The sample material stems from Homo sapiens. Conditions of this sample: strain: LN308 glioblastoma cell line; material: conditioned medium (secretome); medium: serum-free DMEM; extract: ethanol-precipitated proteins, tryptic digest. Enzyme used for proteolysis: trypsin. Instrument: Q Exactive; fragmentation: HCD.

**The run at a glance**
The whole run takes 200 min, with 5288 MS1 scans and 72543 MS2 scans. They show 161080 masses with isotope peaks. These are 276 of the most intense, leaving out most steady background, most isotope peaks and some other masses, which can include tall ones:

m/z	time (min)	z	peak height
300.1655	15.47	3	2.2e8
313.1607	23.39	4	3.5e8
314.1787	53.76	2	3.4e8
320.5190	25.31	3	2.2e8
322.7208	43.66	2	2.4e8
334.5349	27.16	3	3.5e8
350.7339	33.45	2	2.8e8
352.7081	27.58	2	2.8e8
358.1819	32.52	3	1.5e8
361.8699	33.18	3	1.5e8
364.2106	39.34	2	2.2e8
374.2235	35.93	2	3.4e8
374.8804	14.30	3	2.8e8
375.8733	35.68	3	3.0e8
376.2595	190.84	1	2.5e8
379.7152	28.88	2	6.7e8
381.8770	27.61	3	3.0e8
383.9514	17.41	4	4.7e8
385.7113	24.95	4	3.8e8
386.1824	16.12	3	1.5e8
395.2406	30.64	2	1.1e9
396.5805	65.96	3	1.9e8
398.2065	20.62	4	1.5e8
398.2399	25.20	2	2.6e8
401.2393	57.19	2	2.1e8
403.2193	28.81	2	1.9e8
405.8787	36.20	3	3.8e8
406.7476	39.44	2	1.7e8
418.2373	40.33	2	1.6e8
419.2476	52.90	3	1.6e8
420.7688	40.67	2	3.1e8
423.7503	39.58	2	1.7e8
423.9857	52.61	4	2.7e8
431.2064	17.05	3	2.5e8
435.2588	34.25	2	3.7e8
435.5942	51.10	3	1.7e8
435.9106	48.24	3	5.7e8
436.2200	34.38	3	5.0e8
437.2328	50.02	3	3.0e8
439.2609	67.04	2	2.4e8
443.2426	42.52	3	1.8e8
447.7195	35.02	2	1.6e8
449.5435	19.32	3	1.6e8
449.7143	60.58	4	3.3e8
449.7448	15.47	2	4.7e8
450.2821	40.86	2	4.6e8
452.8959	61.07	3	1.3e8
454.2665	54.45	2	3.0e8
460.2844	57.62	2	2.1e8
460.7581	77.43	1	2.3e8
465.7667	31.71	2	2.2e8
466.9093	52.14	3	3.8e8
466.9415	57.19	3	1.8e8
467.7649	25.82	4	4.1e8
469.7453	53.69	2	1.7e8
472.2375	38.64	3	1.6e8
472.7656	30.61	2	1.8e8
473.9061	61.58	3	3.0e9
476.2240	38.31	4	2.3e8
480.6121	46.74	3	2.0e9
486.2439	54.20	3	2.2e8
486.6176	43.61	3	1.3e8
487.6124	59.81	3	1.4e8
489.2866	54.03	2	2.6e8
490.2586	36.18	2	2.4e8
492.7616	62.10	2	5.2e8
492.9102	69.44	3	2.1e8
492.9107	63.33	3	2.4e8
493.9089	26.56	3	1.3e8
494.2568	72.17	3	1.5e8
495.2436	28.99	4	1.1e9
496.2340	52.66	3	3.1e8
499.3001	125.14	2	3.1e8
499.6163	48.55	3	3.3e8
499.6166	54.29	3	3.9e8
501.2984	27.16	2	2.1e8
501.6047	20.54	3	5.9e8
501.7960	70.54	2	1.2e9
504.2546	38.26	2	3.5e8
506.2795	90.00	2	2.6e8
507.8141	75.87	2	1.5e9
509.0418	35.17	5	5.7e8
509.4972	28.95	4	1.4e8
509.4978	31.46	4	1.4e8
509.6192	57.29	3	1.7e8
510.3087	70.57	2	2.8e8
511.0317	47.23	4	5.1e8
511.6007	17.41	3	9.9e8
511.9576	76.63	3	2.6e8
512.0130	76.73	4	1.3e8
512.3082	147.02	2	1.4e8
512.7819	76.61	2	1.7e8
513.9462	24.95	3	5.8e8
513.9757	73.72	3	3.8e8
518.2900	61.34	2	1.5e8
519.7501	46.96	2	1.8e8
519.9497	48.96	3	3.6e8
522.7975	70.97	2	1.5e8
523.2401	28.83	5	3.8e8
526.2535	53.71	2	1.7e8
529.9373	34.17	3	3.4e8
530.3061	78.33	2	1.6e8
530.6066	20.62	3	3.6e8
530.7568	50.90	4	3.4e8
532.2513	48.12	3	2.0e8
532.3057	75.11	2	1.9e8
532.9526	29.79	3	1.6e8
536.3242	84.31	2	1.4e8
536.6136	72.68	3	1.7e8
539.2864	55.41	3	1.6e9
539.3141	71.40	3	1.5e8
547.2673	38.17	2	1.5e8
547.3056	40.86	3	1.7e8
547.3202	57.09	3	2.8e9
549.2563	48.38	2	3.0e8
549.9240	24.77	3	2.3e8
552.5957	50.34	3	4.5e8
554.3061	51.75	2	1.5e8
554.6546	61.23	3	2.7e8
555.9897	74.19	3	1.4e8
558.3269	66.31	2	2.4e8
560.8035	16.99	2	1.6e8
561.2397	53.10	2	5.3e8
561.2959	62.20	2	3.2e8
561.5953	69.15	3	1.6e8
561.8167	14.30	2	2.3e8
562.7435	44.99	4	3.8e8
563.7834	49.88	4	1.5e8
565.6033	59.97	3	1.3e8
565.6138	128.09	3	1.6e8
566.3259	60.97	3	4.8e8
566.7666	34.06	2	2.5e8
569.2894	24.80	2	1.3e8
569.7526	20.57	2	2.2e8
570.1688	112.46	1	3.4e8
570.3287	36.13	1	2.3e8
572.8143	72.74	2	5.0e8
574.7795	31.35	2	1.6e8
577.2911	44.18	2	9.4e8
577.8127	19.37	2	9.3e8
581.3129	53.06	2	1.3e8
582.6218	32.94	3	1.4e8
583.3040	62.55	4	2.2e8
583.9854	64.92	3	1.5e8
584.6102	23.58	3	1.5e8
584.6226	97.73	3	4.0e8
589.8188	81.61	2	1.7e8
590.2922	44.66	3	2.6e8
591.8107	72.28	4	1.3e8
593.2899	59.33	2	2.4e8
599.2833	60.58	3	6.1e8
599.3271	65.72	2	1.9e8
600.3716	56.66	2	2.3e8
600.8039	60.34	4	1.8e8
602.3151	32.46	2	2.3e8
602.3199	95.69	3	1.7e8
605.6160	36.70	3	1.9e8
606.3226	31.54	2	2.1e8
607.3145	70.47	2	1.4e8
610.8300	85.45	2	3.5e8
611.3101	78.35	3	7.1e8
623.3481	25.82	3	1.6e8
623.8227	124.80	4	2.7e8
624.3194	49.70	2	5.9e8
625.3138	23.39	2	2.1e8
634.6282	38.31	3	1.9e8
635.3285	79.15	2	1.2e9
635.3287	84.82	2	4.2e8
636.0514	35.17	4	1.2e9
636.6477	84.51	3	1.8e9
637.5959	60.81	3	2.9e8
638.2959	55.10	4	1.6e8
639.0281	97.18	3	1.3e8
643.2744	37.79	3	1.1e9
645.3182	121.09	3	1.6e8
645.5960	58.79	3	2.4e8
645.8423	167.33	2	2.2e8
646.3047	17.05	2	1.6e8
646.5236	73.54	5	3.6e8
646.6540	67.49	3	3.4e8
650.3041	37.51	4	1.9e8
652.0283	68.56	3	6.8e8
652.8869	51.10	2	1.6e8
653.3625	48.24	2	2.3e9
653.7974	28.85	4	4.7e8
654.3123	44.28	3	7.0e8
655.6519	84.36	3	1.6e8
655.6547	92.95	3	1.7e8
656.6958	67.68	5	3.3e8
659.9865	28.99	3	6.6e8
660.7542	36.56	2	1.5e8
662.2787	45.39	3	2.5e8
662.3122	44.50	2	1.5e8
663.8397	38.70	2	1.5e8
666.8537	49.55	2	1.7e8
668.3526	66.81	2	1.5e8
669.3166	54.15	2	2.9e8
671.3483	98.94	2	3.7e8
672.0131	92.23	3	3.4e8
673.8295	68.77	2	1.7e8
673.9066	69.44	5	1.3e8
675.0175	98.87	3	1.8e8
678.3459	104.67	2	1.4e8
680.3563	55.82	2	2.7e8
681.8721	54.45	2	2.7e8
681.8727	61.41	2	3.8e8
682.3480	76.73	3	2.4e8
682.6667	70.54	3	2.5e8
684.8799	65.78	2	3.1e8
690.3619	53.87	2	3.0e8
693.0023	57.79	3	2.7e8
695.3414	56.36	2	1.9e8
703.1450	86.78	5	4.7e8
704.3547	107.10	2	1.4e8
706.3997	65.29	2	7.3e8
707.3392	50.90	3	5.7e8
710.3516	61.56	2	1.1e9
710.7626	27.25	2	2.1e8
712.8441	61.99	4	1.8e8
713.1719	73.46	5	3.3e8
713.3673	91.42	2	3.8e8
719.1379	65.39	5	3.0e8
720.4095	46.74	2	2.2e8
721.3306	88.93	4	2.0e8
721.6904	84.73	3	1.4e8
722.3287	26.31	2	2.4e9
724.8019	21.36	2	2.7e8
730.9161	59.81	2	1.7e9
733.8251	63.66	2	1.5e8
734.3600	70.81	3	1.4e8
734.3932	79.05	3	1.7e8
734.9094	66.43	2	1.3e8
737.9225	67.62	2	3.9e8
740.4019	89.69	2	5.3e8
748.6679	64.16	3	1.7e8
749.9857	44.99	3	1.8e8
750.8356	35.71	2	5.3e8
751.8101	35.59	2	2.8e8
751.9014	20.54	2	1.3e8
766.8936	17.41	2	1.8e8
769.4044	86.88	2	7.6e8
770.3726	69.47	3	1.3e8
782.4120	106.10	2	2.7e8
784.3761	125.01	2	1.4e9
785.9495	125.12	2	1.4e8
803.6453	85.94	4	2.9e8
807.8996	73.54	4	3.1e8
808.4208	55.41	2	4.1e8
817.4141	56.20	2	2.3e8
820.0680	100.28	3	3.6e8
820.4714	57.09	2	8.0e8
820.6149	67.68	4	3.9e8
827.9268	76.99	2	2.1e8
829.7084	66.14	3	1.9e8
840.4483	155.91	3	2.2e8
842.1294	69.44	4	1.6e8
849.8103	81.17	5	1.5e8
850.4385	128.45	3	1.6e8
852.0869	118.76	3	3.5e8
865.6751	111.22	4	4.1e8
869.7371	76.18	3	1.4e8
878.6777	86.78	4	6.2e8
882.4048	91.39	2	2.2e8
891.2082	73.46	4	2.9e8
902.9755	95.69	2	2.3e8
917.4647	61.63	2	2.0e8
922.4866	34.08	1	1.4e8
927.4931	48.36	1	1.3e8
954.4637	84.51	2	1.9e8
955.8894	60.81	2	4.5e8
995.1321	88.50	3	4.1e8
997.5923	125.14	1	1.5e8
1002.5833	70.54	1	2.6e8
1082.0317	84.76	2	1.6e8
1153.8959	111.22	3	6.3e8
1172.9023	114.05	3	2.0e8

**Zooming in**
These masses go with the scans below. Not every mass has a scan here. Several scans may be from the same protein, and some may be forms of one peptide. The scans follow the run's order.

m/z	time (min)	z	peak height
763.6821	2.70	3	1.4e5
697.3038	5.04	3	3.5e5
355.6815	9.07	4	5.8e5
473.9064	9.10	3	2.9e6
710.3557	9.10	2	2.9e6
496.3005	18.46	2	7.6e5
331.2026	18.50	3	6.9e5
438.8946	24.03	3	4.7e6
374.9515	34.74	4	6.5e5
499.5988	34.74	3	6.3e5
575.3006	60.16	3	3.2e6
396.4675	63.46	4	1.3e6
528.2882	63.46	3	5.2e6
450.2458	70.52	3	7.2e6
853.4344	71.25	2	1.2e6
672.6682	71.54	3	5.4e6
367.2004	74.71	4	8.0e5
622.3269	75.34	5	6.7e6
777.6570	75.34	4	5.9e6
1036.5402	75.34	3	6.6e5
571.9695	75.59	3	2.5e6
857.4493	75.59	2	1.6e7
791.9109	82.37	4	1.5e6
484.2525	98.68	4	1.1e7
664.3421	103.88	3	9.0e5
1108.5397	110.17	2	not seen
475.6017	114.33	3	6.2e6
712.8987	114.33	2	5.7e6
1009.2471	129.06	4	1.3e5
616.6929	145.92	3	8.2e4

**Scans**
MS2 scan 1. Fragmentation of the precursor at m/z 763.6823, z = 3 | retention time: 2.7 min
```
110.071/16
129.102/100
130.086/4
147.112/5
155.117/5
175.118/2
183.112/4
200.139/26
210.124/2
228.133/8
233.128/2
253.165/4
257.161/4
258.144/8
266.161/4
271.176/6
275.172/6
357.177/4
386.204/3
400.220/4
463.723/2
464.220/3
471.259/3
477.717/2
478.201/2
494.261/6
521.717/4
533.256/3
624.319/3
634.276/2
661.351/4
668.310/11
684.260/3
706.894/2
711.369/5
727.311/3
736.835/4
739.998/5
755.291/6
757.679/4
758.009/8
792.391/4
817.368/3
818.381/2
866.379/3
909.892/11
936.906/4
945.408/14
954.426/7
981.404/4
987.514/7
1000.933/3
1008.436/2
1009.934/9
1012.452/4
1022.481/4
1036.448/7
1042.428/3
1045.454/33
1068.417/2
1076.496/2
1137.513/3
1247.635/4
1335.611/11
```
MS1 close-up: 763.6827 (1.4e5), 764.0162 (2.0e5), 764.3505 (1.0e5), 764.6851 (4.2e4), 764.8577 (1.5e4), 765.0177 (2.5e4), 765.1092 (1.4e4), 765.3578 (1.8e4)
Peak annotations: 110.071 Imm-H, 129.102 y(1)-H2O, 130.086 y(1)-NH3, 147.112 y(1), 183.112 b(2)-NH3, 200.139 b(2), 253.165 b(3)-H2O, 257.161 y(2)-H2O, 258.144 y(2)-NH3, 271.176 b(3), 275.172 y(2), 386.204 y(3)-H2O, 400.220 b(4), 471.259 b(5), 477.717 b(10)++, 533.256 y(4), 634.276 b(13)++, 661.351 y(5), 668.310 y(11)++, 736.835 y(12)++, 739.998 y(20)+++, 757.679 p-H2O+++, 758.009 p-NH3+++, 792.391 y(6), 817.368 b(9), 866.379 y(15)++, 909.892 y(16)++, 936.906 y(17)-NH3++, 945.408 y(17)++, 954.426 b(10), 1000.933 y(18)-H2O++, 1009.934 y(18)++, 1022.481 y(8), 1036.448 y(19)-H2O++, 1045.454 y(19)++, 1137.513 y(9), 1335.611 y(11)
Candidates: {"AKAEASSGDHPTDTEMKEEQK": 0.99}

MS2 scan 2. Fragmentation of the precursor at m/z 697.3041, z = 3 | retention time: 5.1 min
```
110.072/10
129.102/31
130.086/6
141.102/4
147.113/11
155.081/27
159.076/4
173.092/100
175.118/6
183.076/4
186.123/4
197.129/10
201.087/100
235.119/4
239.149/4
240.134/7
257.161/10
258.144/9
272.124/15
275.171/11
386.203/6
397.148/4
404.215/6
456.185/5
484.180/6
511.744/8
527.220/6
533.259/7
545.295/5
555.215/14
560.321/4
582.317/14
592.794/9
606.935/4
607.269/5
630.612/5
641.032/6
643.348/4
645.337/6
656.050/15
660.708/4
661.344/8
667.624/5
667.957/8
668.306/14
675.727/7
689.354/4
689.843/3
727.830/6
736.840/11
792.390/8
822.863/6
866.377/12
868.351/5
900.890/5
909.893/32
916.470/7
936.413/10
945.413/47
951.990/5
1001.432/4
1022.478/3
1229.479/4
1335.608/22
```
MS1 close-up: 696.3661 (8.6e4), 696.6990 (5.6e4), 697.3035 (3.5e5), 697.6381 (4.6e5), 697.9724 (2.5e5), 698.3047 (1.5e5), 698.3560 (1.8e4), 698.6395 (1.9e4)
Compared with scan 1, the neutral mass is about 199.13 Da lighter. The peaks in common include that scan's y(6), y(8), y(11), y(11)++, y(12)++, y(15)++, y(16)++ and y(17)++. Moved by the same mass: scan 1's b(4) to 201.087 (b(2) here), b(5) to 272.124 (b(3) here).
Peak annotations: 110.072 Imm-H, 129.102 y(1)-H2O, 130.086 y(1)-NH3, 147.113 y(1), 159.076 AS internal, 173.092 a(2), 183.076 b(2)-H2O, 201.087 b(2), 235.119 HP internal, 257.161 y(2)-H2O, 258.144 y(2)-NH3, 272.124 b(3), 275.171 y(2), 386.203 y(3)-H2O, 397.148 SGDH internal, 404.215 y(3), 511.744 y(8)++, 533.259 y(4), 606.935 y(16)+++, 607.269 y(16)+++ M+1, 630.612 y(17)+++, 661.344 y(5), 668.306 y(11)++, 727.830 y(12)-H2O++, 736.840 y(12)++, 792.390 y(6), 822.863 y(14)++, 866.377 y(15)++, 900.890 y(16)-H2O++, 909.893 y(16)++, 936.413 y(17)-H2O++, 945.413 y(17)++, 1022.478 y(8), 1335.608 y(11)
Candidates: {"AEASSGDHPTDTEMKEEQK": 0.99}

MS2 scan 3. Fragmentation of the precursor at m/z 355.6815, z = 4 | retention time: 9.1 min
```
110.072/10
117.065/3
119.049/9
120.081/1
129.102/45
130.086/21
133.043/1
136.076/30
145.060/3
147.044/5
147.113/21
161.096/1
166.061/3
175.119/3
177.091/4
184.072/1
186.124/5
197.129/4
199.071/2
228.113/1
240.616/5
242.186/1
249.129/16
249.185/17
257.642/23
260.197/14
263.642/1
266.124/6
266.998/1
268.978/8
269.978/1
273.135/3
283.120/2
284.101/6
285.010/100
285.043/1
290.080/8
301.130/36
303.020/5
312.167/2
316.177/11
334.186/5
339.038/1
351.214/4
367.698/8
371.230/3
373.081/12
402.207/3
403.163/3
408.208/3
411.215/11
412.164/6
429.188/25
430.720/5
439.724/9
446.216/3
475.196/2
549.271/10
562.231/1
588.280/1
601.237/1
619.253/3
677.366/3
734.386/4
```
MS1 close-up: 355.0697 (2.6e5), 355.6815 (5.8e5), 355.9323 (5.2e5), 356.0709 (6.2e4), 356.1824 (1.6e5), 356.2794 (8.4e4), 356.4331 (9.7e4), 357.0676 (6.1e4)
Peak annotations: 110.072 Imm-H, 129.102 y(1)-H2O, 130.086 y(1)-NH3, 133.043 Imm-C(cam), 136.076 Imm-Y, 147.113 y(1), 242.186 y(2)-H2O, 260.197 y(2), 273.135 a(2), 283.120 b(2)-H2O, 301.130 b(2), 367.698 y(6)++, 371.230 y(3)-H2O, 402.207 y(7)-H2O++, 403.163 C[Carbamidomethyl]EI internal, 411.215 y(7)++, 412.164 b(3)-NH3, 429.188 b(3), 430.720 y(8)-H2O++, 439.724 y(8)++, 475.196 GKC[Carbamidomethyl]E internal, 549.271 y(4), 677.366 y(5), 734.386 y(6)
Candidates: {"YHQIGSGKC[Carbamidomethyl]EIK": 0.99}

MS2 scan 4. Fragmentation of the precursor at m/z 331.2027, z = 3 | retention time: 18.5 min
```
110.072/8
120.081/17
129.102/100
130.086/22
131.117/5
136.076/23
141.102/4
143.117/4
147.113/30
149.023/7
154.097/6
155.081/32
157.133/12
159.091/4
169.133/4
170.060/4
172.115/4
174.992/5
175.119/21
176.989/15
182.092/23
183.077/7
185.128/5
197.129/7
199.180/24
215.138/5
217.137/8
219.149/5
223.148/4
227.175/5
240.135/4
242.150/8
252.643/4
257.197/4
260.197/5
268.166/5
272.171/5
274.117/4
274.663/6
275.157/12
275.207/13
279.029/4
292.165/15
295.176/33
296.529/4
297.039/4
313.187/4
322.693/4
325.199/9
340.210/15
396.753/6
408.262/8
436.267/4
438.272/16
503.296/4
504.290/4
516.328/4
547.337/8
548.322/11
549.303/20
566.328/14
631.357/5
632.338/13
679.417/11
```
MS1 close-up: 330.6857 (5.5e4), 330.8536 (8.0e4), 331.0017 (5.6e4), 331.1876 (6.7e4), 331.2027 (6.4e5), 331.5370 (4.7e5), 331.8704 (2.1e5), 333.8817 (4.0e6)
Peak annotations: 129.102 y(1)-H2O, 130.086 y(1)-NH3, 136.076 Imm-Y, 147.113 y(1), 182.092 b(2)-H2O, 183.077 b(2)-NH3, 257.197 y(2)-H2O, 275.157 y(4)-NH3++, 275.207 y(2), 295.176 b(3)-H2O, 313.187 b(3), 325.199 p-H2O+++, 340.210 y(5)++, 396.753 y(6)++, 408.262 b(4)-H2O, 438.272 y(3), 548.322 y(4)-H2O, 549.303 y(4)-NH3, 566.328 y(4), 679.417 y(5)
Candidates: {"QALLQYKK": 0.99}

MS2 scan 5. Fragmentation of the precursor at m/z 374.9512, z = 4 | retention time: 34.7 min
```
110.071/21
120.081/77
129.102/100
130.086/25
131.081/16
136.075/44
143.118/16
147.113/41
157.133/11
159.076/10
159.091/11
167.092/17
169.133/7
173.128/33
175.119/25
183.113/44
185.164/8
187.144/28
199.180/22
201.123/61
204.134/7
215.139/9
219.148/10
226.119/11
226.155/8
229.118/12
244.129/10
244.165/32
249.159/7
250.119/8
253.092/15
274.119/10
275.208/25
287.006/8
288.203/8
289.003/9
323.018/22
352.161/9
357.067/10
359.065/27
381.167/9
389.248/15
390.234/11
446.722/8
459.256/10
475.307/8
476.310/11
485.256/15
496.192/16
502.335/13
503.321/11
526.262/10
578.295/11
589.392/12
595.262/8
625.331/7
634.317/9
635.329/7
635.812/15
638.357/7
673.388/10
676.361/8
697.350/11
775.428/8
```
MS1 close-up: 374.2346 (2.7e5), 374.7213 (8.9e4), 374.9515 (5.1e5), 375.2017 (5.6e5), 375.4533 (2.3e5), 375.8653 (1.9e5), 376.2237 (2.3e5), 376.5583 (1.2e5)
Peak annotations: 110.071 Imm-H, 129.102 y(1)-H2O, 130.086 y(1)-NH3, 147.113 y(1), 159.091 Imm-W, 199.180 a(2), 275.208 y(2), 390.234 y(3), 485.256 y(8)++, 578.295 y(9)++, 635.812 y(10)++, 676.361 y(6), 775.428 y(7)
Candidates: {"ILDWH[Carbamidomethyl]VANTDKK": 0.85, "something else": 0.15}

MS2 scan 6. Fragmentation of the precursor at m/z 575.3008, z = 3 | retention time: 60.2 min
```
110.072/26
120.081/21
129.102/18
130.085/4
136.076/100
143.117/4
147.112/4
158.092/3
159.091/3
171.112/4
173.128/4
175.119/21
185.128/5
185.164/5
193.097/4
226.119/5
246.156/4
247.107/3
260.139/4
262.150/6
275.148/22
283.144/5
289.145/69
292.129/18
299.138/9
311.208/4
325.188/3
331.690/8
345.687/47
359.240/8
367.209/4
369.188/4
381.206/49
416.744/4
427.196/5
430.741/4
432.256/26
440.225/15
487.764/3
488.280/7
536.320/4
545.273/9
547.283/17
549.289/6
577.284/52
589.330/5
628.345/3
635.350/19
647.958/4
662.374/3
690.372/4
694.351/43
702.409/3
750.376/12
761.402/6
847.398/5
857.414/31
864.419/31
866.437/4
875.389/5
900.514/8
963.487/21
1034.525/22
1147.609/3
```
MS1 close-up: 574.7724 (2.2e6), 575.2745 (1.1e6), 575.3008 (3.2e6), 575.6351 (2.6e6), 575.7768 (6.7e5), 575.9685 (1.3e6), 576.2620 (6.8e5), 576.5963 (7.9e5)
Peak annotations: 110.072 Imm-H, 120.081 Imm-F, 143.117 AV-CO internal, 158.092 y(1)-NH3, 171.112 AV internal, 175.119 y(1), 185.128 LA internal, 246.156 y(2), 289.145 b(5)++, 345.687 b(6)++, 359.240 y(3), 369.188 b(3), 381.206 b(7)++, 430.741 b(8)++, 440.225 b(4), 487.764 b(9)++, 488.280 y(4), 545.273 b(10)++, 549.289 a(5), 577.284 b(5), 635.350 y(5), 662.374 a(6), 690.372 b(6), 750.376 y(6), 761.402 b(7), 847.398 y(7)-NH3, 864.419 y(7), 963.487 y(8), 1034.525 y(9), 1147.609 y(10)
Candidates: {"[Delta:H(2)C(2)]-RGEAHLAVNDFELAR": 0.80, "something else": 0.20}

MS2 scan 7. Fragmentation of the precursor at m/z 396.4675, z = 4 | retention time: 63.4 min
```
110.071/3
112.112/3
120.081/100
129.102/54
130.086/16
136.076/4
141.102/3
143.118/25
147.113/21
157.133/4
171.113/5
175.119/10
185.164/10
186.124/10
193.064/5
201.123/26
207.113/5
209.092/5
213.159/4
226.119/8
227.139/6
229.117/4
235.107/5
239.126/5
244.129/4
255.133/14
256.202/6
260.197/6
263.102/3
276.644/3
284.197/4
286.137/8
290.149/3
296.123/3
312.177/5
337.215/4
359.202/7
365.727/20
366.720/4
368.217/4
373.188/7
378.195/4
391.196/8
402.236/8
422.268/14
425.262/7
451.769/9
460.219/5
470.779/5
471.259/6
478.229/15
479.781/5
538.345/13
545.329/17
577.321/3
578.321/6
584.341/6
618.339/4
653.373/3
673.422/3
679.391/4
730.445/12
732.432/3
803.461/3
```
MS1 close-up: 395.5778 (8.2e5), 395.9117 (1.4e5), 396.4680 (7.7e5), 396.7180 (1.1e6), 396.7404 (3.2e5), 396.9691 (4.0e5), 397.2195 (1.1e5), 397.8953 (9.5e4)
Peak annotations: 120.081 Imm-F, 129.102 y(1)-H2O, 130.086 y(1)-NH3, 143.118 LG-CO internal, 147.113 y(1), 171.113 LG internal, 185.164 VI-CO internal, 186.124 GK internal, 201.123 DL-CO internal, 207.113 FS-CO internal, 213.159 VI internal, 226.119 b(2)-H2O, 229.117 DL internal, 235.107 FS internal, 244.129 b(2), 260.197 y(2), 263.102 FD internal, 286.137 DLG internal, 337.215 y(6)++, 365.727 y(7)++, 373.188 b(3)-H2O, 391.196 b(3), 422.268 y(8)++, 460.219 b(4)-H2O, 470.779 y(9)-H2O++, 478.229 b(4), 479.781 y(9)++, 545.329 y(5), 673.422 y(6), 730.445 y(7)
Candidates: {"DKFSFDLGKGEVIK": 0.99}

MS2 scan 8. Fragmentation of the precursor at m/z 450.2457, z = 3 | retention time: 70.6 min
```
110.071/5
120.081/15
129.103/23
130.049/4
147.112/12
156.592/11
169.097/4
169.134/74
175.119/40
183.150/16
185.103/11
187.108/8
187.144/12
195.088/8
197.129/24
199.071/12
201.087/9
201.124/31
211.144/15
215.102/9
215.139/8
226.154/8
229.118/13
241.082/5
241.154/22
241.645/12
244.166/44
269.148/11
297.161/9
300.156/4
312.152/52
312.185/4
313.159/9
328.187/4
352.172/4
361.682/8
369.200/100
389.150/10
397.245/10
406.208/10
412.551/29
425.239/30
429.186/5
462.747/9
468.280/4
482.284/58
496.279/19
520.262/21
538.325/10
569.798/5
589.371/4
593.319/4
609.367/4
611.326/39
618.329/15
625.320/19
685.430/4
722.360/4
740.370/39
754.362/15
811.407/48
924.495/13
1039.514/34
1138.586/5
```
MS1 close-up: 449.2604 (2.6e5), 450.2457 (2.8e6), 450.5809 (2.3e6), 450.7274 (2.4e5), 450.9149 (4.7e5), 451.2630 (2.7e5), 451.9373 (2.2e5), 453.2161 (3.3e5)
Peak annotations: 110.071 Imm-H, 156.592 y(2)++, 169.134 PV-CO internal, 175.119 y(1), 183.150 a(2), 185.103 y(3)++, 187.108 VD-CO internal, 195.088 GH internal, 197.129 PV internal, 201.087 AE internal, 201.124 DL-CO internal, 211.144 b(2), 215.102 VD internal, 229.118 DL internal, 241.645 y(4)++, 297.161 y(5)-H2O++, 300.156 DLA internal, 328.187 VDL internal, 352.172 y(3)-NH3, 361.682 y(6)-H2O++, 369.200 y(3), 397.245 a(4), 406.208 y(7)++, 412.551 y(11)+++, 425.239 b(4), 462.747 y(8)++, 482.284 y(4), 496.279 PVDLA internal, 520.262 y(9)++, 538.325 b(5), 569.798 y(10)++, 593.319 y(5)-H2O, 609.367 b(6), 611.326 y(5), 618.329 y(11)++, 625.320 PVDLAE internal, 722.360 y(6)-H2O, 740.370 y(6), 811.407 y(7), 924.495 y(8), 1039.514 y(9), 1138.586 y(10)
Candidates: {"LPVDLAEELGHR": 0.99}

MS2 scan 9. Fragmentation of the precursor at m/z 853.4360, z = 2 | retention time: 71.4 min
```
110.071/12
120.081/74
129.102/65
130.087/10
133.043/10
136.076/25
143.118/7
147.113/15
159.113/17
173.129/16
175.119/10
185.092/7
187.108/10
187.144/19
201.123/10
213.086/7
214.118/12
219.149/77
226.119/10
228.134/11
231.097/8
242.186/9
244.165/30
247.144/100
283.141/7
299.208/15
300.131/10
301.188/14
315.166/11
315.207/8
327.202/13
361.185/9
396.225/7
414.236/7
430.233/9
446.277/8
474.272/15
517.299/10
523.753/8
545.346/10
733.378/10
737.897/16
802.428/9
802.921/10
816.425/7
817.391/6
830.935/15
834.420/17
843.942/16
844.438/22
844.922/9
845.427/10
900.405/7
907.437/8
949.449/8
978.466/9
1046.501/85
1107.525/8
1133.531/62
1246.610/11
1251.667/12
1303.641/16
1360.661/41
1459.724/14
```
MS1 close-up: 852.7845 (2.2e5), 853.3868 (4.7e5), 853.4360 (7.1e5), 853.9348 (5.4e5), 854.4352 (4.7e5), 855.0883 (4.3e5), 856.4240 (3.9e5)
Peak annotations: 120.081 Imm-F, 129.102 y(1)-H2O, 130.087 y(1)-NH3, 147.113 y(1), 173.129 LS-CO internal, 185.092 SP internal, 201.123 LS internal, 213.086 PD internal, 214.118 VGG internal, 219.149 a(2), 228.134 GGL internal, 242.186 y(2)-H2O, 247.144 b(2), 315.166 GGLS internal, 327.202 VGGL internal, 361.185 FVGG internal, 517.299 y(4), 523.753 y(9)++, 733.378 y(6), 817.391 y(7)-NH3, 834.420 y(7), 844.438 p-H2O++, 844.922 p-NH3++, 845.427 p-NH3++ M+1, 949.449 y(8), 1046.501 y(9), 1133.531 y(10), 1246.610 y(11), 1303.641 y(12), 1360.661 y(13), 1459.724 y(14)
Candidates: {"VFVGGLSPDTSEEQIK": 0.99}

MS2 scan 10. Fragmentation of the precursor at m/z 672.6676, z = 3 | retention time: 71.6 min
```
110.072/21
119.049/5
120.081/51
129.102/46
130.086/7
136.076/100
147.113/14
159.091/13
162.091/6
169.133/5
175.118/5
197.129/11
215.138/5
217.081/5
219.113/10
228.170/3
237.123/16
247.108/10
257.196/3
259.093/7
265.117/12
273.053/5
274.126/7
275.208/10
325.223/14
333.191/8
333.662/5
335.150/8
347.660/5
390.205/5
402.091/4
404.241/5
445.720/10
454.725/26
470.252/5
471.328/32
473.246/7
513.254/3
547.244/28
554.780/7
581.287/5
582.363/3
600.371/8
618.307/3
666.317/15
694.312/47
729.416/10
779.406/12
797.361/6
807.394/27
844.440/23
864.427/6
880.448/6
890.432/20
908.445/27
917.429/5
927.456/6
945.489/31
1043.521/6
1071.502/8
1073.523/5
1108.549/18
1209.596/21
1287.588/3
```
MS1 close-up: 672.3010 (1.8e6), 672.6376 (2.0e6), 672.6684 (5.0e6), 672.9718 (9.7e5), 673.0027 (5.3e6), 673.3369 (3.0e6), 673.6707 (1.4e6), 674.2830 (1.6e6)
Peak annotations: 120.081 Imm-F, 129.102 y(1)-H2O, 130.086 y(1)-NH3, 136.076 Imm-Y, 147.113 y(1), 169.133 PV-CO internal, 197.129 PV internal, 215.138 IT internal, 217.081 TD internal, 228.170 VK internal, 257.196 y(2)-H2O, 259.093 EE internal, 265.117 b(4)-H2O++, 274.126 b(4)++, 275.208 y(2), 325.223 PVK internal, 347.660 b(5)++, 445.720 b(7)-H2O++, 454.725 b(7)++, 471.328 y(4), 473.246 y(8)++, 547.244 b(4), 554.780 y(9)++, 582.363 y(5)-H2O, 600.371 y(5), 666.317 a(5), 694.312 b(5), 729.416 y(6), 779.406 a(6), 807.394 b(6), 844.440 y(7), 880.448 a(7), 890.432 b(7)-H2O, 908.445 b(7), 917.429 y(15)++, 945.489 y(8), 1071.502 b(8), 1108.549 y(9), 1209.596 y(10), 1287.588 b(10)
Candidates: {"[Delta:H(2)C(2)]-RGFC[Carbamidomethyl]FITYTDEEPVKK": 0.85, "something else": 0.15}

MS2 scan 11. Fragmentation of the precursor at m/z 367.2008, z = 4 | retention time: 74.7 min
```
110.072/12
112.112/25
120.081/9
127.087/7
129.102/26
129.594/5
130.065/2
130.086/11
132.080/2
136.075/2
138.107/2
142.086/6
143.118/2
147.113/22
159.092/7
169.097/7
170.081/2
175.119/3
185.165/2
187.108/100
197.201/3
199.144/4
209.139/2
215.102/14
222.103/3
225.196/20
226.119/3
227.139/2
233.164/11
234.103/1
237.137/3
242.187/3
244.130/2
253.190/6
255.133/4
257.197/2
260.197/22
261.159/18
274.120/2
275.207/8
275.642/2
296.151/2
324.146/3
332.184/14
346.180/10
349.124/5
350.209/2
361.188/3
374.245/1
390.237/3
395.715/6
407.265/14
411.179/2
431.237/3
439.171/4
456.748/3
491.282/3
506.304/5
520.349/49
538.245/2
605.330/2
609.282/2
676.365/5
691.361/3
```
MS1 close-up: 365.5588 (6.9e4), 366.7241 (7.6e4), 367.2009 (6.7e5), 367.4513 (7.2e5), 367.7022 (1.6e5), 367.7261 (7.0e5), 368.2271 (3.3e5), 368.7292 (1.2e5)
Compared with scan 5, this peptide measures about 31.00 Da lighter. The peaks in common include that scan's y(1), y(2), y(3) and y(6).
Peak annotations: 110.072 Imm-H, 112.112 a(1), 129.102 y(1)-H2O, 129.594 y(2)-NH3++, 130.086 y(1)-NH3, 138.107 y(2)++, 147.113 y(1), 159.092 Imm-W, 187.108 y(3)-NH3++, 225.196 a(2), 237.137 y(4)-H2O++, 244.130 DK internal, 253.190 b(2), 257.197 y(2)-H2O, 275.207 y(2), 296.151 WH-CO internal, 324.146 WH internal, 346.180 b(5)++, 350.209 b(3)-H2O, 390.237 y(3), 395.715 b(6)++, 431.237 b(7)++, 439.171 DWH internal, 456.748 y(8)++, 491.282 y(4), 605.330 y(5), 676.365 y(6), 691.361 b(5)
Candidates: {"[Delta:H(2)C(2)]-ILDWHVANTDKK": 0.80, "something else": 0.20}

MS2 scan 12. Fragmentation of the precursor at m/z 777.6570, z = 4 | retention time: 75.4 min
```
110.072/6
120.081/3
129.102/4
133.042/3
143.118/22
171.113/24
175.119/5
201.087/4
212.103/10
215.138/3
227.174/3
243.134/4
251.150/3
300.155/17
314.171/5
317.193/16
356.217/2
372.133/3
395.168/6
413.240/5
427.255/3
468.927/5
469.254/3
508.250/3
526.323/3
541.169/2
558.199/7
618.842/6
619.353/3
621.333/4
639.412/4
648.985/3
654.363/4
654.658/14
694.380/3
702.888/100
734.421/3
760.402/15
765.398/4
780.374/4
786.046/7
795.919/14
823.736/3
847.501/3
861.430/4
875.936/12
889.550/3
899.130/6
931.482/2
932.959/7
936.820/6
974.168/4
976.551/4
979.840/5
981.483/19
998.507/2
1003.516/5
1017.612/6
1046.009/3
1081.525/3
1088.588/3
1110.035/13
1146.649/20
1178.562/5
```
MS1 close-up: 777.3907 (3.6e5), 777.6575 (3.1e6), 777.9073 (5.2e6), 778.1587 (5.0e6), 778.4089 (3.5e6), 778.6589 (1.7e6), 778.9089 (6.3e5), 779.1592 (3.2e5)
Peak annotations: 110.072 Imm-H, 133.042 Imm-C(cam), 143.118 a(2), 171.113 b(2), 175.119 y(1), 201.087 AE internal, 212.103 PN internal, 215.138 TL internal, 227.174 LL internal, 243.134 EL internal, 251.150 LH internal, 300.155 b(3), 314.171 AEL internal, 317.193 y(3), 356.217 ELL internal, 372.133 PNC[Carbamidomethyl] internal, 395.168 HGAE internal, 413.240 b(4), 427.255 AELL internal, 468.927 y(13)+++, 526.323 b(5), 558.199 PNC[Carbamidomethyl]AD internal, 618.842 y(11)++, 639.412 b(6), 654.363 y(12)++, 654.658 y(18)+++, 694.380 y(13)-NH3++, 702.888 y(13)++, 760.402 y(14)++, 765.398 y(7), 786.046 y(22)+++, 795.919 y(15)++, 823.736 y(23)+++, 861.430 y(24)+++, 875.936 y(16)++, 889.550 b(8), 899.130 y(25)+++, 932.959 y(17)++, 936.820 y(26)+++, 979.840 y(27)+++, 981.483 y(18)++, 1003.516 y(28)+++, 1017.612 b(10), 1046.009 y(19)++, 1081.525 y(20)++, 1110.035 y(21)++, 1146.649 b(11), 1178.562 y(22)++
Candidates: {"VAELLLLHGAEPNC[Carbamidomethyl]ADPATLTRPVHDAAR": 0.99}

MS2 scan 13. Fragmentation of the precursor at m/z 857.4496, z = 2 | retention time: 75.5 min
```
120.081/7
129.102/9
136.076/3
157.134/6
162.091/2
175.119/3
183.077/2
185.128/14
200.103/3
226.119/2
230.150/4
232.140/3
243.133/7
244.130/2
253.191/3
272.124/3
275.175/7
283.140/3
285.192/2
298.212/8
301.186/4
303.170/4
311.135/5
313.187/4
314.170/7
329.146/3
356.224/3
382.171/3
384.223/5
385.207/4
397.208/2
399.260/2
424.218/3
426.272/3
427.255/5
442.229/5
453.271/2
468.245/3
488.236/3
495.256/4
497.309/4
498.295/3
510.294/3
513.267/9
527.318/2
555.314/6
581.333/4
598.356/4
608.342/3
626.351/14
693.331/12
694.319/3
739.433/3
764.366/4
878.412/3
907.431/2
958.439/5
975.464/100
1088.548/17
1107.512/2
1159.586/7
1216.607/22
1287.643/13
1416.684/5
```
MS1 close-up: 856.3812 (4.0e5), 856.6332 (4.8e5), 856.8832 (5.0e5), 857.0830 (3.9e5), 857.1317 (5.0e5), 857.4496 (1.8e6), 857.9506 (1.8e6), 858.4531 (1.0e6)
Peak annotations: 136.076 Imm-Y, 157.134 a(2), 175.119 y(1), 185.128 b(2), 200.103 AGA internal, 232.140 y(2), 243.133 LE internal, 283.140 PNA internal, 298.212 b(3), 313.187 AGAL internal, 314.170 LEA internal, 329.146 EAGA internal, 399.260 a(4), 427.255 b(4), 488.236 y(9)++, 498.295 b(5), 527.318 a(6), 555.314 b(6), 598.356 a(7), 608.342 b(7)-H2O, 626.351 b(7), 693.331 y(6), 739.433 b(8), 764.366 y(7), 878.412 y(8), 958.439 y(9)-NH3, 975.464 y(9), 1088.548 y(10), 1159.586 y(11), 1216.607 y(12), 1287.643 y(13), 1416.684 y(14)
Candidates: {"ALLEAGALPNAPNSYGR": 0.99}

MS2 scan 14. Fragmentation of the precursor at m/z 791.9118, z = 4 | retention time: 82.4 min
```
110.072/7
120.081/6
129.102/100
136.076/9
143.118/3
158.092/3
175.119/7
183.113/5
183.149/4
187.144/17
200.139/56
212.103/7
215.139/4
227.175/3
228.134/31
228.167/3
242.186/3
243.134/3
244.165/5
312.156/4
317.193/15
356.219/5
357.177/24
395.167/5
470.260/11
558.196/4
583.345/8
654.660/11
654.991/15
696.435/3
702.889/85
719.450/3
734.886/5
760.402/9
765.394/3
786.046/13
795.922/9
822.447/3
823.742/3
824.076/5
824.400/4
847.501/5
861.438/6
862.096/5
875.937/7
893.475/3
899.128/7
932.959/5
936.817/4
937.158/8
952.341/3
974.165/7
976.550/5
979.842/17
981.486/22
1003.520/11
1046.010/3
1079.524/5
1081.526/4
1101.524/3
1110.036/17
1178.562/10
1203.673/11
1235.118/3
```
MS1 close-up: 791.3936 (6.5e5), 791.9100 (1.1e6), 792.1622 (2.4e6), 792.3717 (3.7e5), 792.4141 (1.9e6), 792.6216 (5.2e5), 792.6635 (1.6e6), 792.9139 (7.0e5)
Compared with scan 12, the neutral mass is about 57.02 Da heavier. The peaks in common include that scan's y(22)++, y(22)+++, y(23)+++, y(24)+++, y(25)+++, y(26)+++, y(27)+++ and y(28)+++. Shifted by that mass: that scan's b(2) to 228.134, b(3) to 357.177, b(4) to 470.260, b(5) to 583.345, b(6) to 696.435.
Peak annotations: 110.072 Imm-H, 129.102 a(1), 158.092 y(1)-NH3, 175.119 y(1), 187.144 TL-CO internal, 200.139 a(2), 212.103 PN internal, 215.139 TL internal, 227.175 LL internal, 228.134 b(2), 243.134 EL internal, 317.193 y(3), 356.219 ELL internal, 357.177 b(3), 395.167 HGAE internal, 470.260 b(4), 558.196 PNC[Carbamidomethyl]AD internal, 583.345 b(5), 654.660 y(18)+++, 654.991 y(18)+++ M+1, 696.435 b(6), 702.889 y(13)++, 760.402 y(14)++, 765.394 y(7), 786.046 y(22)+++, 795.922 y(15)++, 823.742 y(23)+++, 824.076 y(23)+++ M+1, 861.438 y(24)+++, 875.937 y(16)++, 899.128 y(25)+++, 932.959 y(17)++, 936.817 y(26)+++, 937.158 y(26)+++ M+1, 979.842 y(27)+++, 981.486 y(18)++, 1003.520 y(28)+++, 1046.010 y(19)++, 1081.526 y(20)++, 1101.524 y(21)-NH3++, 1110.036 y(21)++, 1178.562 y(22)++, 1203.673 b(11), 1235.118 y(23)++
Candidates: {"[Carbamidomethyl]-VAELLLLHGAEPNC[Carbamidomethyl]ADPATLTRPVHDAAR": 0.75, "something else": 0.25}

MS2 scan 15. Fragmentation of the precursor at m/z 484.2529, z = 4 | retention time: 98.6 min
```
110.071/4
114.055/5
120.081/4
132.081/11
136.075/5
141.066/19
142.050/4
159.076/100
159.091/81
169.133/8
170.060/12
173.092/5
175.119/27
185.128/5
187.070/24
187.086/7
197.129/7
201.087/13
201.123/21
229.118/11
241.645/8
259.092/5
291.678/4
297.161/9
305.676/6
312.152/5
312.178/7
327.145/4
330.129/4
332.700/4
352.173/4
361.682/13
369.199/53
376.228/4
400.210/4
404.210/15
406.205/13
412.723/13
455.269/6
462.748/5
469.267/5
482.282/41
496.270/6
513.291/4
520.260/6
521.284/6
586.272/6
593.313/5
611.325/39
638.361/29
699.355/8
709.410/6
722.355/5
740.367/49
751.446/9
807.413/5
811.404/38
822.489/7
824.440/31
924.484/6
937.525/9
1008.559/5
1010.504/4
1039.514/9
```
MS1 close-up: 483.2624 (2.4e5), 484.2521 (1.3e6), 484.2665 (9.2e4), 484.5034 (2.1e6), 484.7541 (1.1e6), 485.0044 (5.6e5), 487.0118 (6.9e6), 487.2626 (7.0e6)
Compared with scan 8, this peptide measures about 585.27 Da heavier. Shared peaks include scan 8's y(5), y(6), y(7), y(7)++, y(8), y(8)++, y(9) and y(9)++. Moved by the same mass: that scan's b(4) to 1010.504 (b(9) here).
Peak annotations: 110.071 Imm-H, 159.076 a(2), 159.091 Imm-W, 169.133 PV-CO internal, 173.092 AE-CO internal, 175.119 y(1), 185.128 LA internal, 187.070 b(2), 197.129 PV internal, 201.087 AE internal, 201.123 DL-CO internal, 229.118 DL internal, 241.645 y(4)++, 259.092 EE internal, 297.161 y(5)-H2O++, 312.152 PVD internal, 312.178 y(2), 330.129 AEE internal, 352.173 y(3)-NH3, 361.682 y(6)-H2O++, 369.199 y(3), 400.210 WGR internal, 406.205 y(7)++, 462.748 y(8)++, 482.282 y(4), 513.291 WGRL internal, 520.260 y(9)++, 521.284 y(14)+++, 586.272 b(5), 593.313 y(5)-H2O, 611.325 y(5), 699.355 b(6), 722.355 y(6)-H2O, 740.367 y(6), 811.404 y(7), 924.484 y(8), 1010.504 b(9), 1039.514 y(9)
Candidates: {"DAWGRLPVDLAEELGHR": 0.99}

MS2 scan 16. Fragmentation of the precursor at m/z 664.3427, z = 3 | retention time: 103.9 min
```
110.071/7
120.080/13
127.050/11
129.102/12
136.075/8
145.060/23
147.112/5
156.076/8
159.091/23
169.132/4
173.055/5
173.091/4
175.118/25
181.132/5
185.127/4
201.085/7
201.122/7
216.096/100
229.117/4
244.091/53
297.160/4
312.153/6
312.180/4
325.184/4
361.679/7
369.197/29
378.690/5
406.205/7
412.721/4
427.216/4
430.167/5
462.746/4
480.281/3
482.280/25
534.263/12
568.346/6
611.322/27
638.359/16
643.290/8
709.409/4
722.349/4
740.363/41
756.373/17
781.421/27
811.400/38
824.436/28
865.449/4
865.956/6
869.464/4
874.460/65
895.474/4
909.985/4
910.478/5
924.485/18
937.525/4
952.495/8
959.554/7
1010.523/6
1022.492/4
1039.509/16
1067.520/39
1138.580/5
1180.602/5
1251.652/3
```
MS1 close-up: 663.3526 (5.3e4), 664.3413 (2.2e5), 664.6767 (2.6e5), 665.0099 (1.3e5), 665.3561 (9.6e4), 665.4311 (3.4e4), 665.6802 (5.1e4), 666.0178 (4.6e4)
Compared with scan 15, this peptide measures about 57.02 Da heavier. Shared peaks include that scan's y(4), y(5), y(6), y(7), y(7)++, y(8), y(8)++ and y(9). Moved by the same mass: that scan's b(2) to 244.091, b(5) to 643.290, b(6) to 756.373, b(9) to 1067.520.
Peak annotations: 110.071 Imm-H, 145.060 a(1), 159.091 Imm-W, 173.055 b(1), 173.091 AE-CO internal, 175.118 y(1), 185.127 LA internal, 201.085 AE internal, 201.122 DL-CO internal, 216.096 a(2), 229.117 DL internal, 244.091 b(2), 297.160 y(5)-H2O++, 312.153 PVD internal, 312.180 y(2), 361.679 y(6)-H2O++, 369.197 y(3), 378.690 b(6)++, 406.205 y(7)++, 427.216 b(7)++, 430.167 b(3), 462.746 y(8)++, 482.280 y(4), 534.263 b(9)++, 611.322 y(5), 643.290 b(5), 722.349 y(6)-H2O, 740.363 y(6), 756.373 b(6), 781.421 y(14)++, 811.400 y(7), 865.449 y(15)-H2O++, 865.956 y(15)-H2O++ M+1, 874.460 y(15)++, 909.985 y(16)++, 924.485 y(8), 952.495 b(8), 1022.492 y(9)-NH3, 1039.509 y(9), 1067.520 b(9), 1138.580 y(10), 1180.602 b(10)
Candidates: {"[Carbamidomethyl]-DAWGRLPVDLAEELGHR": 0.85, "something else": 0.15}

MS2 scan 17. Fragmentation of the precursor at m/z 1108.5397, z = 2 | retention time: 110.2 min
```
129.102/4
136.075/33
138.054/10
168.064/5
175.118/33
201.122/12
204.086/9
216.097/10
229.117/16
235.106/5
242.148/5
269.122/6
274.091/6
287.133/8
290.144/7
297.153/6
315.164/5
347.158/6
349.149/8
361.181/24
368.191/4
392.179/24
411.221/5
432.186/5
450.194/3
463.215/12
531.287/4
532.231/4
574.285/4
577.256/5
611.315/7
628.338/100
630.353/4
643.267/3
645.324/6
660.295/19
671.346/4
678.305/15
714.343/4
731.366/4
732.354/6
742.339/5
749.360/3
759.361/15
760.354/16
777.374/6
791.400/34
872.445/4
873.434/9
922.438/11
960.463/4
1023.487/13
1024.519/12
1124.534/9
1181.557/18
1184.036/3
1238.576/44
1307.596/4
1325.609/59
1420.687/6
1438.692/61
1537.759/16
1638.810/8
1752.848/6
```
Peak annotations: nothing assigned
Candidates: no reliable match

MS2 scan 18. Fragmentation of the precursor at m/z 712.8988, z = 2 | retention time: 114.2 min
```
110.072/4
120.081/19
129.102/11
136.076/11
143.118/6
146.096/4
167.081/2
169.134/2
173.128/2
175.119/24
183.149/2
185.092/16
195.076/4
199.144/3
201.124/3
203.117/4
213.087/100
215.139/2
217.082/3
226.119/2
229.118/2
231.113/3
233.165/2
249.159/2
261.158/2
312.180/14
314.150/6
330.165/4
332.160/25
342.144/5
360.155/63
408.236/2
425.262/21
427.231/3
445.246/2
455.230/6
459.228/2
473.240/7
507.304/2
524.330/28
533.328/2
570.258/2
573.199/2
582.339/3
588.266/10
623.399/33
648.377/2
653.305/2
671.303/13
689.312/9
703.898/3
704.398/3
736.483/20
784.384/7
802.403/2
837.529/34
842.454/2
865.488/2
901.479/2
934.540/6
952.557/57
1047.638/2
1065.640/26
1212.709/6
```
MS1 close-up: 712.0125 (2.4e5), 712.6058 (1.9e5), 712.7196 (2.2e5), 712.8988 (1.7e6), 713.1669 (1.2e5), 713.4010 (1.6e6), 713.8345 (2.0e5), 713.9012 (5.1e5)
Peak annotations: 110.072 Imm-H, 120.081 Imm-F, 175.119 y(1), 185.092 a(2), 195.076 b(2)-H2O, 199.144 VV internal, 201.124 LD-CO internal, 213.087 b(2), 215.139 TL internal, 217.082 DT internal, 229.118 LD internal, 233.165 FL-CO internal, 261.158 FL internal, 312.180 y(2), 330.165 LDT internal, 332.160 a(3), 342.144 b(3)-H2O, 360.155 b(3), 408.236 y(3)-NH3, 425.262 y(3), 445.246 a(4), 455.230 b(4)-H2O, 473.240 b(4), 507.304 y(4)-NH3, 524.330 y(4), 533.328 y(9)++, 570.258 b(5)-H2O, 588.266 b(5), 623.399 y(5), 671.303 b(6)-H2O, 689.312 b(6), 703.898 p-H2O++, 704.398 p-H2O++ M+1, 736.483 y(6), 784.384 b(7)-H2O, 802.403 b(7), 837.529 y(7), 934.540 y(8)-H2O, 952.557 y(8), 1047.638 y(9)-H2O, 1065.640 y(9), 1212.709 y(10)
Candidates: {"[Delta:H(2)C(2)]-EGFLDTLVVLHR": 0.75, "something else": 0.25}

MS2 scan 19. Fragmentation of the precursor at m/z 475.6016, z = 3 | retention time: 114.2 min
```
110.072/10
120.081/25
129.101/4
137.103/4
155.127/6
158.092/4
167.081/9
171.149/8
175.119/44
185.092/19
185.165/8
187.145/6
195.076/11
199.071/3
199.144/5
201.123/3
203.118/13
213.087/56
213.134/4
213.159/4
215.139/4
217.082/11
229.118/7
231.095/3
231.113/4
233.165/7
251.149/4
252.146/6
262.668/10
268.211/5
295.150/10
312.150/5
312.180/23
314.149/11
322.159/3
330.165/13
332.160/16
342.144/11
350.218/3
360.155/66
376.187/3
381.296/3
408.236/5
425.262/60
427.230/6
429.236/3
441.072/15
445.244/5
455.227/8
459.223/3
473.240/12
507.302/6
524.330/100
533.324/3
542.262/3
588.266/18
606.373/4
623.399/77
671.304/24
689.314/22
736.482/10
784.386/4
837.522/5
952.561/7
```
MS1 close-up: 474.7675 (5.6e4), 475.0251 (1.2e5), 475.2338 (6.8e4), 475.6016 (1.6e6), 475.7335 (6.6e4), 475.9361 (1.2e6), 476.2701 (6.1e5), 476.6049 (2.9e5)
Peak annotations: 110.072 Imm-H, 120.081 Imm-F, 158.092 y(1)-NH3, 171.149 VV-CO internal, 175.119 y(1), 185.092 a(2), 185.165 LV-CO internal, 187.145 TL-CO internal, 195.076 b(2)-H2O, 199.071 DT-H2O internal, 199.144 VV internal, 201.123 LD-CO internal, 213.087 b(2), 213.134 y(3)++, 213.159 LV internal, 215.139 TL internal, 217.082 DT internal, 229.118 LD internal, 251.149 LH internal, 262.668 y(4)++, 295.150 y(2)-NH3, 312.180 y(2), 330.165 LDT internal, 332.160 a(3), 342.144 b(3)-H2O, 350.218 VLH internal, 360.155 b(3), 376.187 FLD internal, 408.236 y(3)-NH3, 425.262 y(3), 429.236 DTLV internal, 445.244 a(4), 455.227 b(4)-H2O, 473.240 b(4), 507.302 y(4)-NH3, 524.330 y(4), 533.324 y(9)++, 588.266 b(5), 606.373 y(5)-NH3, 623.399 y(5), 671.304 b(6)-H2O, 689.314 b(6), 736.482 y(6), 784.386 b(7)-H2O, 837.522 y(7), 952.561 y(8)
Candidates: {"[Delta:H(2)C(2)]-EGFLDTLVVLHR": 0.90}

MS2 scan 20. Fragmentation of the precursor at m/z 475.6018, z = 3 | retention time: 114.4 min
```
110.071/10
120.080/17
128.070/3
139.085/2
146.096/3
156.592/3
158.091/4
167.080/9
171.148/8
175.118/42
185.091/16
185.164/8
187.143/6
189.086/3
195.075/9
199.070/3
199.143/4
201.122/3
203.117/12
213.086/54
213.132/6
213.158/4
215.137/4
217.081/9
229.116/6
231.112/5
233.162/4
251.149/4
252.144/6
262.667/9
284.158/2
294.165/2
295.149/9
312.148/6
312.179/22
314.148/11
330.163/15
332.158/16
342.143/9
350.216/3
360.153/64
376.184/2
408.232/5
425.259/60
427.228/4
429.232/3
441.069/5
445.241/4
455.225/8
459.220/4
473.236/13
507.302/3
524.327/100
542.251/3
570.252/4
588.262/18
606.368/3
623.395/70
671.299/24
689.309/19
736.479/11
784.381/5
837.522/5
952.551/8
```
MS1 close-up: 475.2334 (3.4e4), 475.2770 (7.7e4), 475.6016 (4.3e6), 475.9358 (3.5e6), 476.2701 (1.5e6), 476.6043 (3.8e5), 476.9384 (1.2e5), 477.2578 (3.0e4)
Same precursor as scan 19 and at about the same time. The peaks in common include that scan's y(3), y(3)++, y(4), y(4)++, y(5), y(6), y(7) and y(8).
Peak annotations: 110.071 Imm-H, 120.080 Imm-F, 128.070 a(1), 156.592 y(2)++, 158.091 y(1)-NH3, 171.148 VV-CO internal, 175.118 y(1), 185.091 a(2), 185.164 LV-CO internal, 187.143 TL-CO internal, 189.086 DT-CO internal, 195.075 b(2)-H2O, 199.070 DT-H2O internal, 199.143 VV internal, 201.122 LD-CO internal, 213.086 b(2), 213.132 y(3)++, 213.158 LV internal, 215.137 TL internal, 217.081 DT internal, 229.116 LD internal, 251.149 LH internal, 262.667 y(4)++, 294.165 y(2)-H2O, 295.149 y(2)-NH3, 312.179 y(2), 330.163 LDT internal, 332.158 a(3), 342.143 b(3)-H2O, 350.216 VLH internal, 360.153 b(3), 376.184 FLD internal, 408.232 y(3)-NH3, 425.259 y(3), 429.232 DTLV internal, 445.241 a(4), 455.225 b(4)-H2O, 473.236 b(4), 507.302 y(4)-NH3, 524.327 y(4), 570.252 b(5)-H2O, 588.262 b(5), 606.368 y(5)-NH3, 623.395 y(5), 671.299 b(6)-H2O, 689.309 b(6), 736.479 y(6), 784.381 b(7)-H2O, 837.522 y(7), 952.551 y(8)
Candidates: {"[Delta:H(2)C(2)]-EGFLDTLVVLHR": 0.90}

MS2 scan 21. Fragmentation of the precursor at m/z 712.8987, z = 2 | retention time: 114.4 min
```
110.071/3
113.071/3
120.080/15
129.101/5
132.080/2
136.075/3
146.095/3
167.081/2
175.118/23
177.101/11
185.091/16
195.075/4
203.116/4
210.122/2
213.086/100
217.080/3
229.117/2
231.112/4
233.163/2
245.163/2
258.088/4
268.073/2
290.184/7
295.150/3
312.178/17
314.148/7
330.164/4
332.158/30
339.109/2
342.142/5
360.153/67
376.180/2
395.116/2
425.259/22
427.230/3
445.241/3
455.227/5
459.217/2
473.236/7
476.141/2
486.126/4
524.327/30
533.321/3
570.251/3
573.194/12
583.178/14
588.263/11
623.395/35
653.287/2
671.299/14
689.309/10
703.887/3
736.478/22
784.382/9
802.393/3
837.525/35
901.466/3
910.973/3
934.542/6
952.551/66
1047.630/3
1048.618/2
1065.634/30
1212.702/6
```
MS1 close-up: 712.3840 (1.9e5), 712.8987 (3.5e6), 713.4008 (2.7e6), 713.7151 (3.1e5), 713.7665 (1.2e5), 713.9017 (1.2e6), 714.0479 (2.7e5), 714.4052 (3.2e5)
Same neutral mass as scan 19, at another charge and at about the same time. Shared peaks include that scan's y(2), y(3), y(4), y(5), y(6), y(7), y(8) and y(9)++.
Peak annotations: 110.071 Imm-H, 120.080 Imm-F, 175.118 y(1), 185.091 a(2), 195.075 b(2)-H2O, 213.086 b(2), 217.080 DT internal, 229.117 LD internal, 295.150 y(2)-NH3, 312.178 y(2), 330.164 LDT internal, 332.158 a(3), 342.142 b(3)-H2O, 360.153 b(3), 425.259 y(3), 445.241 a(4), 455.227 b(4)-H2O, 473.236 b(4), 524.327 y(4), 533.321 y(9)++, 570.251 b(5)-H2O, 588.263 b(5), 623.395 y(5), 671.299 b(6)-H2O, 689.309 b(6), 703.887 p-H2O++, 736.478 y(6), 784.382 b(7)-H2O, 802.393 b(7), 837.525 y(7), 901.466 b(8), 934.542 y(8)-H2O, 952.551 y(8), 1047.630 y(9)-H2O, 1065.634 y(9), 1212.702 y(10)
Candidates: {"[Delta:H(2)C(2)]-EGFLDTLVVLHR": 0.85, "something else": 0.15}

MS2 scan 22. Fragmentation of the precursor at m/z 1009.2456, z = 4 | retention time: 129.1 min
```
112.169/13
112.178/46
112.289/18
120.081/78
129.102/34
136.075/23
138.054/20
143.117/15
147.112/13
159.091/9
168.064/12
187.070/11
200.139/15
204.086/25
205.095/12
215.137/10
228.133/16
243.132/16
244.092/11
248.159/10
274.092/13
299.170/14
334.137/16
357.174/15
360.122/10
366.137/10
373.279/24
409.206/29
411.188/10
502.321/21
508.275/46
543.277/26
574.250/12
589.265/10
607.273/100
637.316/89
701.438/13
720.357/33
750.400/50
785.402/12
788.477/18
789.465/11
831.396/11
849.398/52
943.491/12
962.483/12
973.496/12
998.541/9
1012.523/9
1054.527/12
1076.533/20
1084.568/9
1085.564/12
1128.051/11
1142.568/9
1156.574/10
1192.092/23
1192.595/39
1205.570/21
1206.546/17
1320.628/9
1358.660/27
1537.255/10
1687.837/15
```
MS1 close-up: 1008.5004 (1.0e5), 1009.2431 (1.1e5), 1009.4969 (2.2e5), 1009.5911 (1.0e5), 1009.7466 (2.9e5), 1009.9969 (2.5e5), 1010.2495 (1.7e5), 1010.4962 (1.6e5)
Peak annotations: 120.081 Imm-F, 129.102 y(1)-H2O, 136.075 Imm-Y, 147.112 y(1), 228.133 GGL internal, 248.159 y(2), 334.137 FGE internal, 357.174 IEN internal, 360.122 PM[Oxidation]D internal, 543.277 y(5)-CH4SO, 589.265 y(5)-H2O, 607.273 y(5), 701.438 b(7), 720.357 y(6), 785.402 y(7)-CH4SO, 831.396 y(7)-H2O, 849.398 y(7), 962.483 y(8), 1012.523 y(9)-CH4SO, 1054.527 b(19)++, 1076.533 y(9), 1084.568 b(11)-NH3, 1085.564 b(11)-NH3 M+1, 1128.051 b(20)++, 1156.574 b(21)++, 1192.092 b(22)++, 1192.595 b(22)++ M+1, 1205.570 y(10), 1358.660 b(25)++, 1687.837 b(16)
Candidates: {"KVFVGGLSPDTSEEQIKEYFGAFGEIENIELPM[Oxidation]DTK": 0.90}

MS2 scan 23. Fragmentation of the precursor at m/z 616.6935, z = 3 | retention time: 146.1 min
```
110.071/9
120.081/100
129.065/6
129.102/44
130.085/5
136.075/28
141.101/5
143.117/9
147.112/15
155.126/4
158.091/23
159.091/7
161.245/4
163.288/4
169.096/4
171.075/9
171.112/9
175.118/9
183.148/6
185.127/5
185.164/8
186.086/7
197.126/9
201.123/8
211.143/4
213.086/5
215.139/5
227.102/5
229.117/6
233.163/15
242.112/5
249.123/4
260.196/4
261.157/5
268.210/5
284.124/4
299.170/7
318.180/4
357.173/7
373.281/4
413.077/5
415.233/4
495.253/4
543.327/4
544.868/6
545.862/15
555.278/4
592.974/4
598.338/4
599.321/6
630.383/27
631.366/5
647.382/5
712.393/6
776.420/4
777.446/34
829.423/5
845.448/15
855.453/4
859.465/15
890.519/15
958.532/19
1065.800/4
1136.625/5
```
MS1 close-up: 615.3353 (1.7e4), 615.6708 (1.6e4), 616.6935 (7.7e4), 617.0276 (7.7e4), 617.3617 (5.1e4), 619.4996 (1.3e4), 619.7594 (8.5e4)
Peak annotations: 120.081 Imm-F, 129.065 GA internal, 129.102 y(1)-H2O, 130.085 y(1)-NH3, 147.112 y(1), 158.091 a(2), 185.127 AI internal, 186.086 b(2), 201.123 ID-CO internal, 229.117 ID internal, 233.163 LF-CO internal, 260.196 y(2), 261.157 LF internal, 299.170 b(3), 318.180 LFG internal, 373.281 y(3), 599.321 b(5), 630.383 y(6), 712.393 b(6), 777.446 y(7), 859.465 b(7), 890.519 y(8), 958.532 b(8)
Candidates: {"NAIDK[Carbamidomethyl]LFVLFGAEILK": 0.55, "NAID[Carbamidomethyl]KLFVLFGAEILK": 0.15, "something else": 0.30}
The fragments leave the site open.

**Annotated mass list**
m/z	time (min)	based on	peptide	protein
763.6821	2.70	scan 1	AKAEASSGDHPTDTEMKEEQK	FKBP4
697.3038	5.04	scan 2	AEASSGDHPTDTEMKEEQK	FKBP4
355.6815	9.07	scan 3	YHQIGSGKC[Carbamidomethyl]EIK	HNRNPDL
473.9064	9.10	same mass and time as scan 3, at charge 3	YHQIGSGKC[Carbamidomethyl]EIK	HNRNPDL
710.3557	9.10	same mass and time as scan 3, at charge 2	YHQIGSGKC[Carbamidomethyl]EIK	HNRNPDL
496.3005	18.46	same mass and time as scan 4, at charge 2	QALLQYKK	FKBP4
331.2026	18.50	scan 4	QALLQYKK	FKBP4
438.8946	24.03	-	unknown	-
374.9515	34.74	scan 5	ILDWH[Carbamidomethyl]VANTDKK	TALDO1
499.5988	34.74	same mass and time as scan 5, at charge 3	ILDWH[Carbamidomethyl]VANTDKK	TALDO1
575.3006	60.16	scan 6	[Delta:H(2)C(2)]-RGEAHLAVNDFELAR (uncertain)	FKBP4, if the peptide is right
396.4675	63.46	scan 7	DKFSFDLGKGEVIK	FKBP4
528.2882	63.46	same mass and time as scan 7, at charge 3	DKFSFDLGKGEVIK	FKBP4
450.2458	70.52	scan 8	LPVDLAEELGHR	CDKN2A
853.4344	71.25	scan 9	VFVGGLSPDTSEEQIK	HNRNPDL
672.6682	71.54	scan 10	[Delta:H(2)C(2)]-RGFC[Carbamidomethyl]FITYTDEEPVKK	HNRNPDL
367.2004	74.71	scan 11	[Delta:H(2)C(2)]-ILDWHVANTDKK (uncertain)	TALDO1, if the peptide is right
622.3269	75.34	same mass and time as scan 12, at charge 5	VAELLLLHGAEPNC[Carbamidomethyl]ADPATLTRPVHDAAR	CDKN2A (or a close relative)
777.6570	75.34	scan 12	VAELLLLHGAEPNC[Carbamidomethyl]ADPATLTRPVHDAAR	CDKN2A (or a close relative)
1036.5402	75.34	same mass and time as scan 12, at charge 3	VAELLLLHGAEPNC[Carbamidomethyl]ADPATLTRPVHDAAR	CDKN2A (or a close relative)
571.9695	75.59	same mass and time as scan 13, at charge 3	ALLEAGALPNAPNSYGR	CDKN2A
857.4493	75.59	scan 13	ALLEAGALPNAPNSYGR	CDKN2A
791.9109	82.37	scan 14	[Carbamidomethyl]-VAELLLLHGAEPNC[Carbamidomethyl]ADPATLTRPVHDAAR (uncertain)	CDKN2A (or a close relative), if the peptide is right
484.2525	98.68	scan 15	DAWGRLPVDLAEELGHR	CDKN2A
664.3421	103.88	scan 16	[Carbamidomethyl]-DAWGRLPVDLAEELGHR	CDKN2A
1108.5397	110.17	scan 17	unknown	-
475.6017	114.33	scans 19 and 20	[Delta:H(2)C(2)]-EGFLDTLVVLHR	CDKN2A (or a close relative)
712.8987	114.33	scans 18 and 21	[Delta:H(2)C(2)]-EGFLDTLVVLHR	CDKN2A (or a close relative)
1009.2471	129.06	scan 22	KVFVGGLSPDTSEEQIKEYFGAFGEIENIELPM[Oxidation]DTK	HNRNPDL
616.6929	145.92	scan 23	NAIDK[Carbamidomethyl]LFVLFGAEILK (uncertain)	TALDO1, if the peptide is right

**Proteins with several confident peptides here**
- Scans 1, 2, 4 and 7: 4 peptides of Peptidyl-prolyl cis-trans isomerase FKBP4 (FKBP4, Q02790). These scans cover residues 75-88, 288-295 and 425-445 of its 459 residues. Scan 6 may belong here too.
- Scans 3, 9, 10 and 22: 4 peptides of Heterogeneous nuclear ribonucleoprotein D-like (HNRNPDL, O14979). These scans cover residues 234-269, 274-289 and 295-306 of its 420 residues.
- Scans 8, 12, 13, 15, 16, 19, 20 and 21: 5 peptides of Cyclin-dependent kinase inhibitor 2A (CDKN2A, P42771). These scans cover residues 30-46, 59-99 and 108-124 of its 156 residues. 2 of the peptides could also come from a close relative. Scans 14 and 18 may belong here too.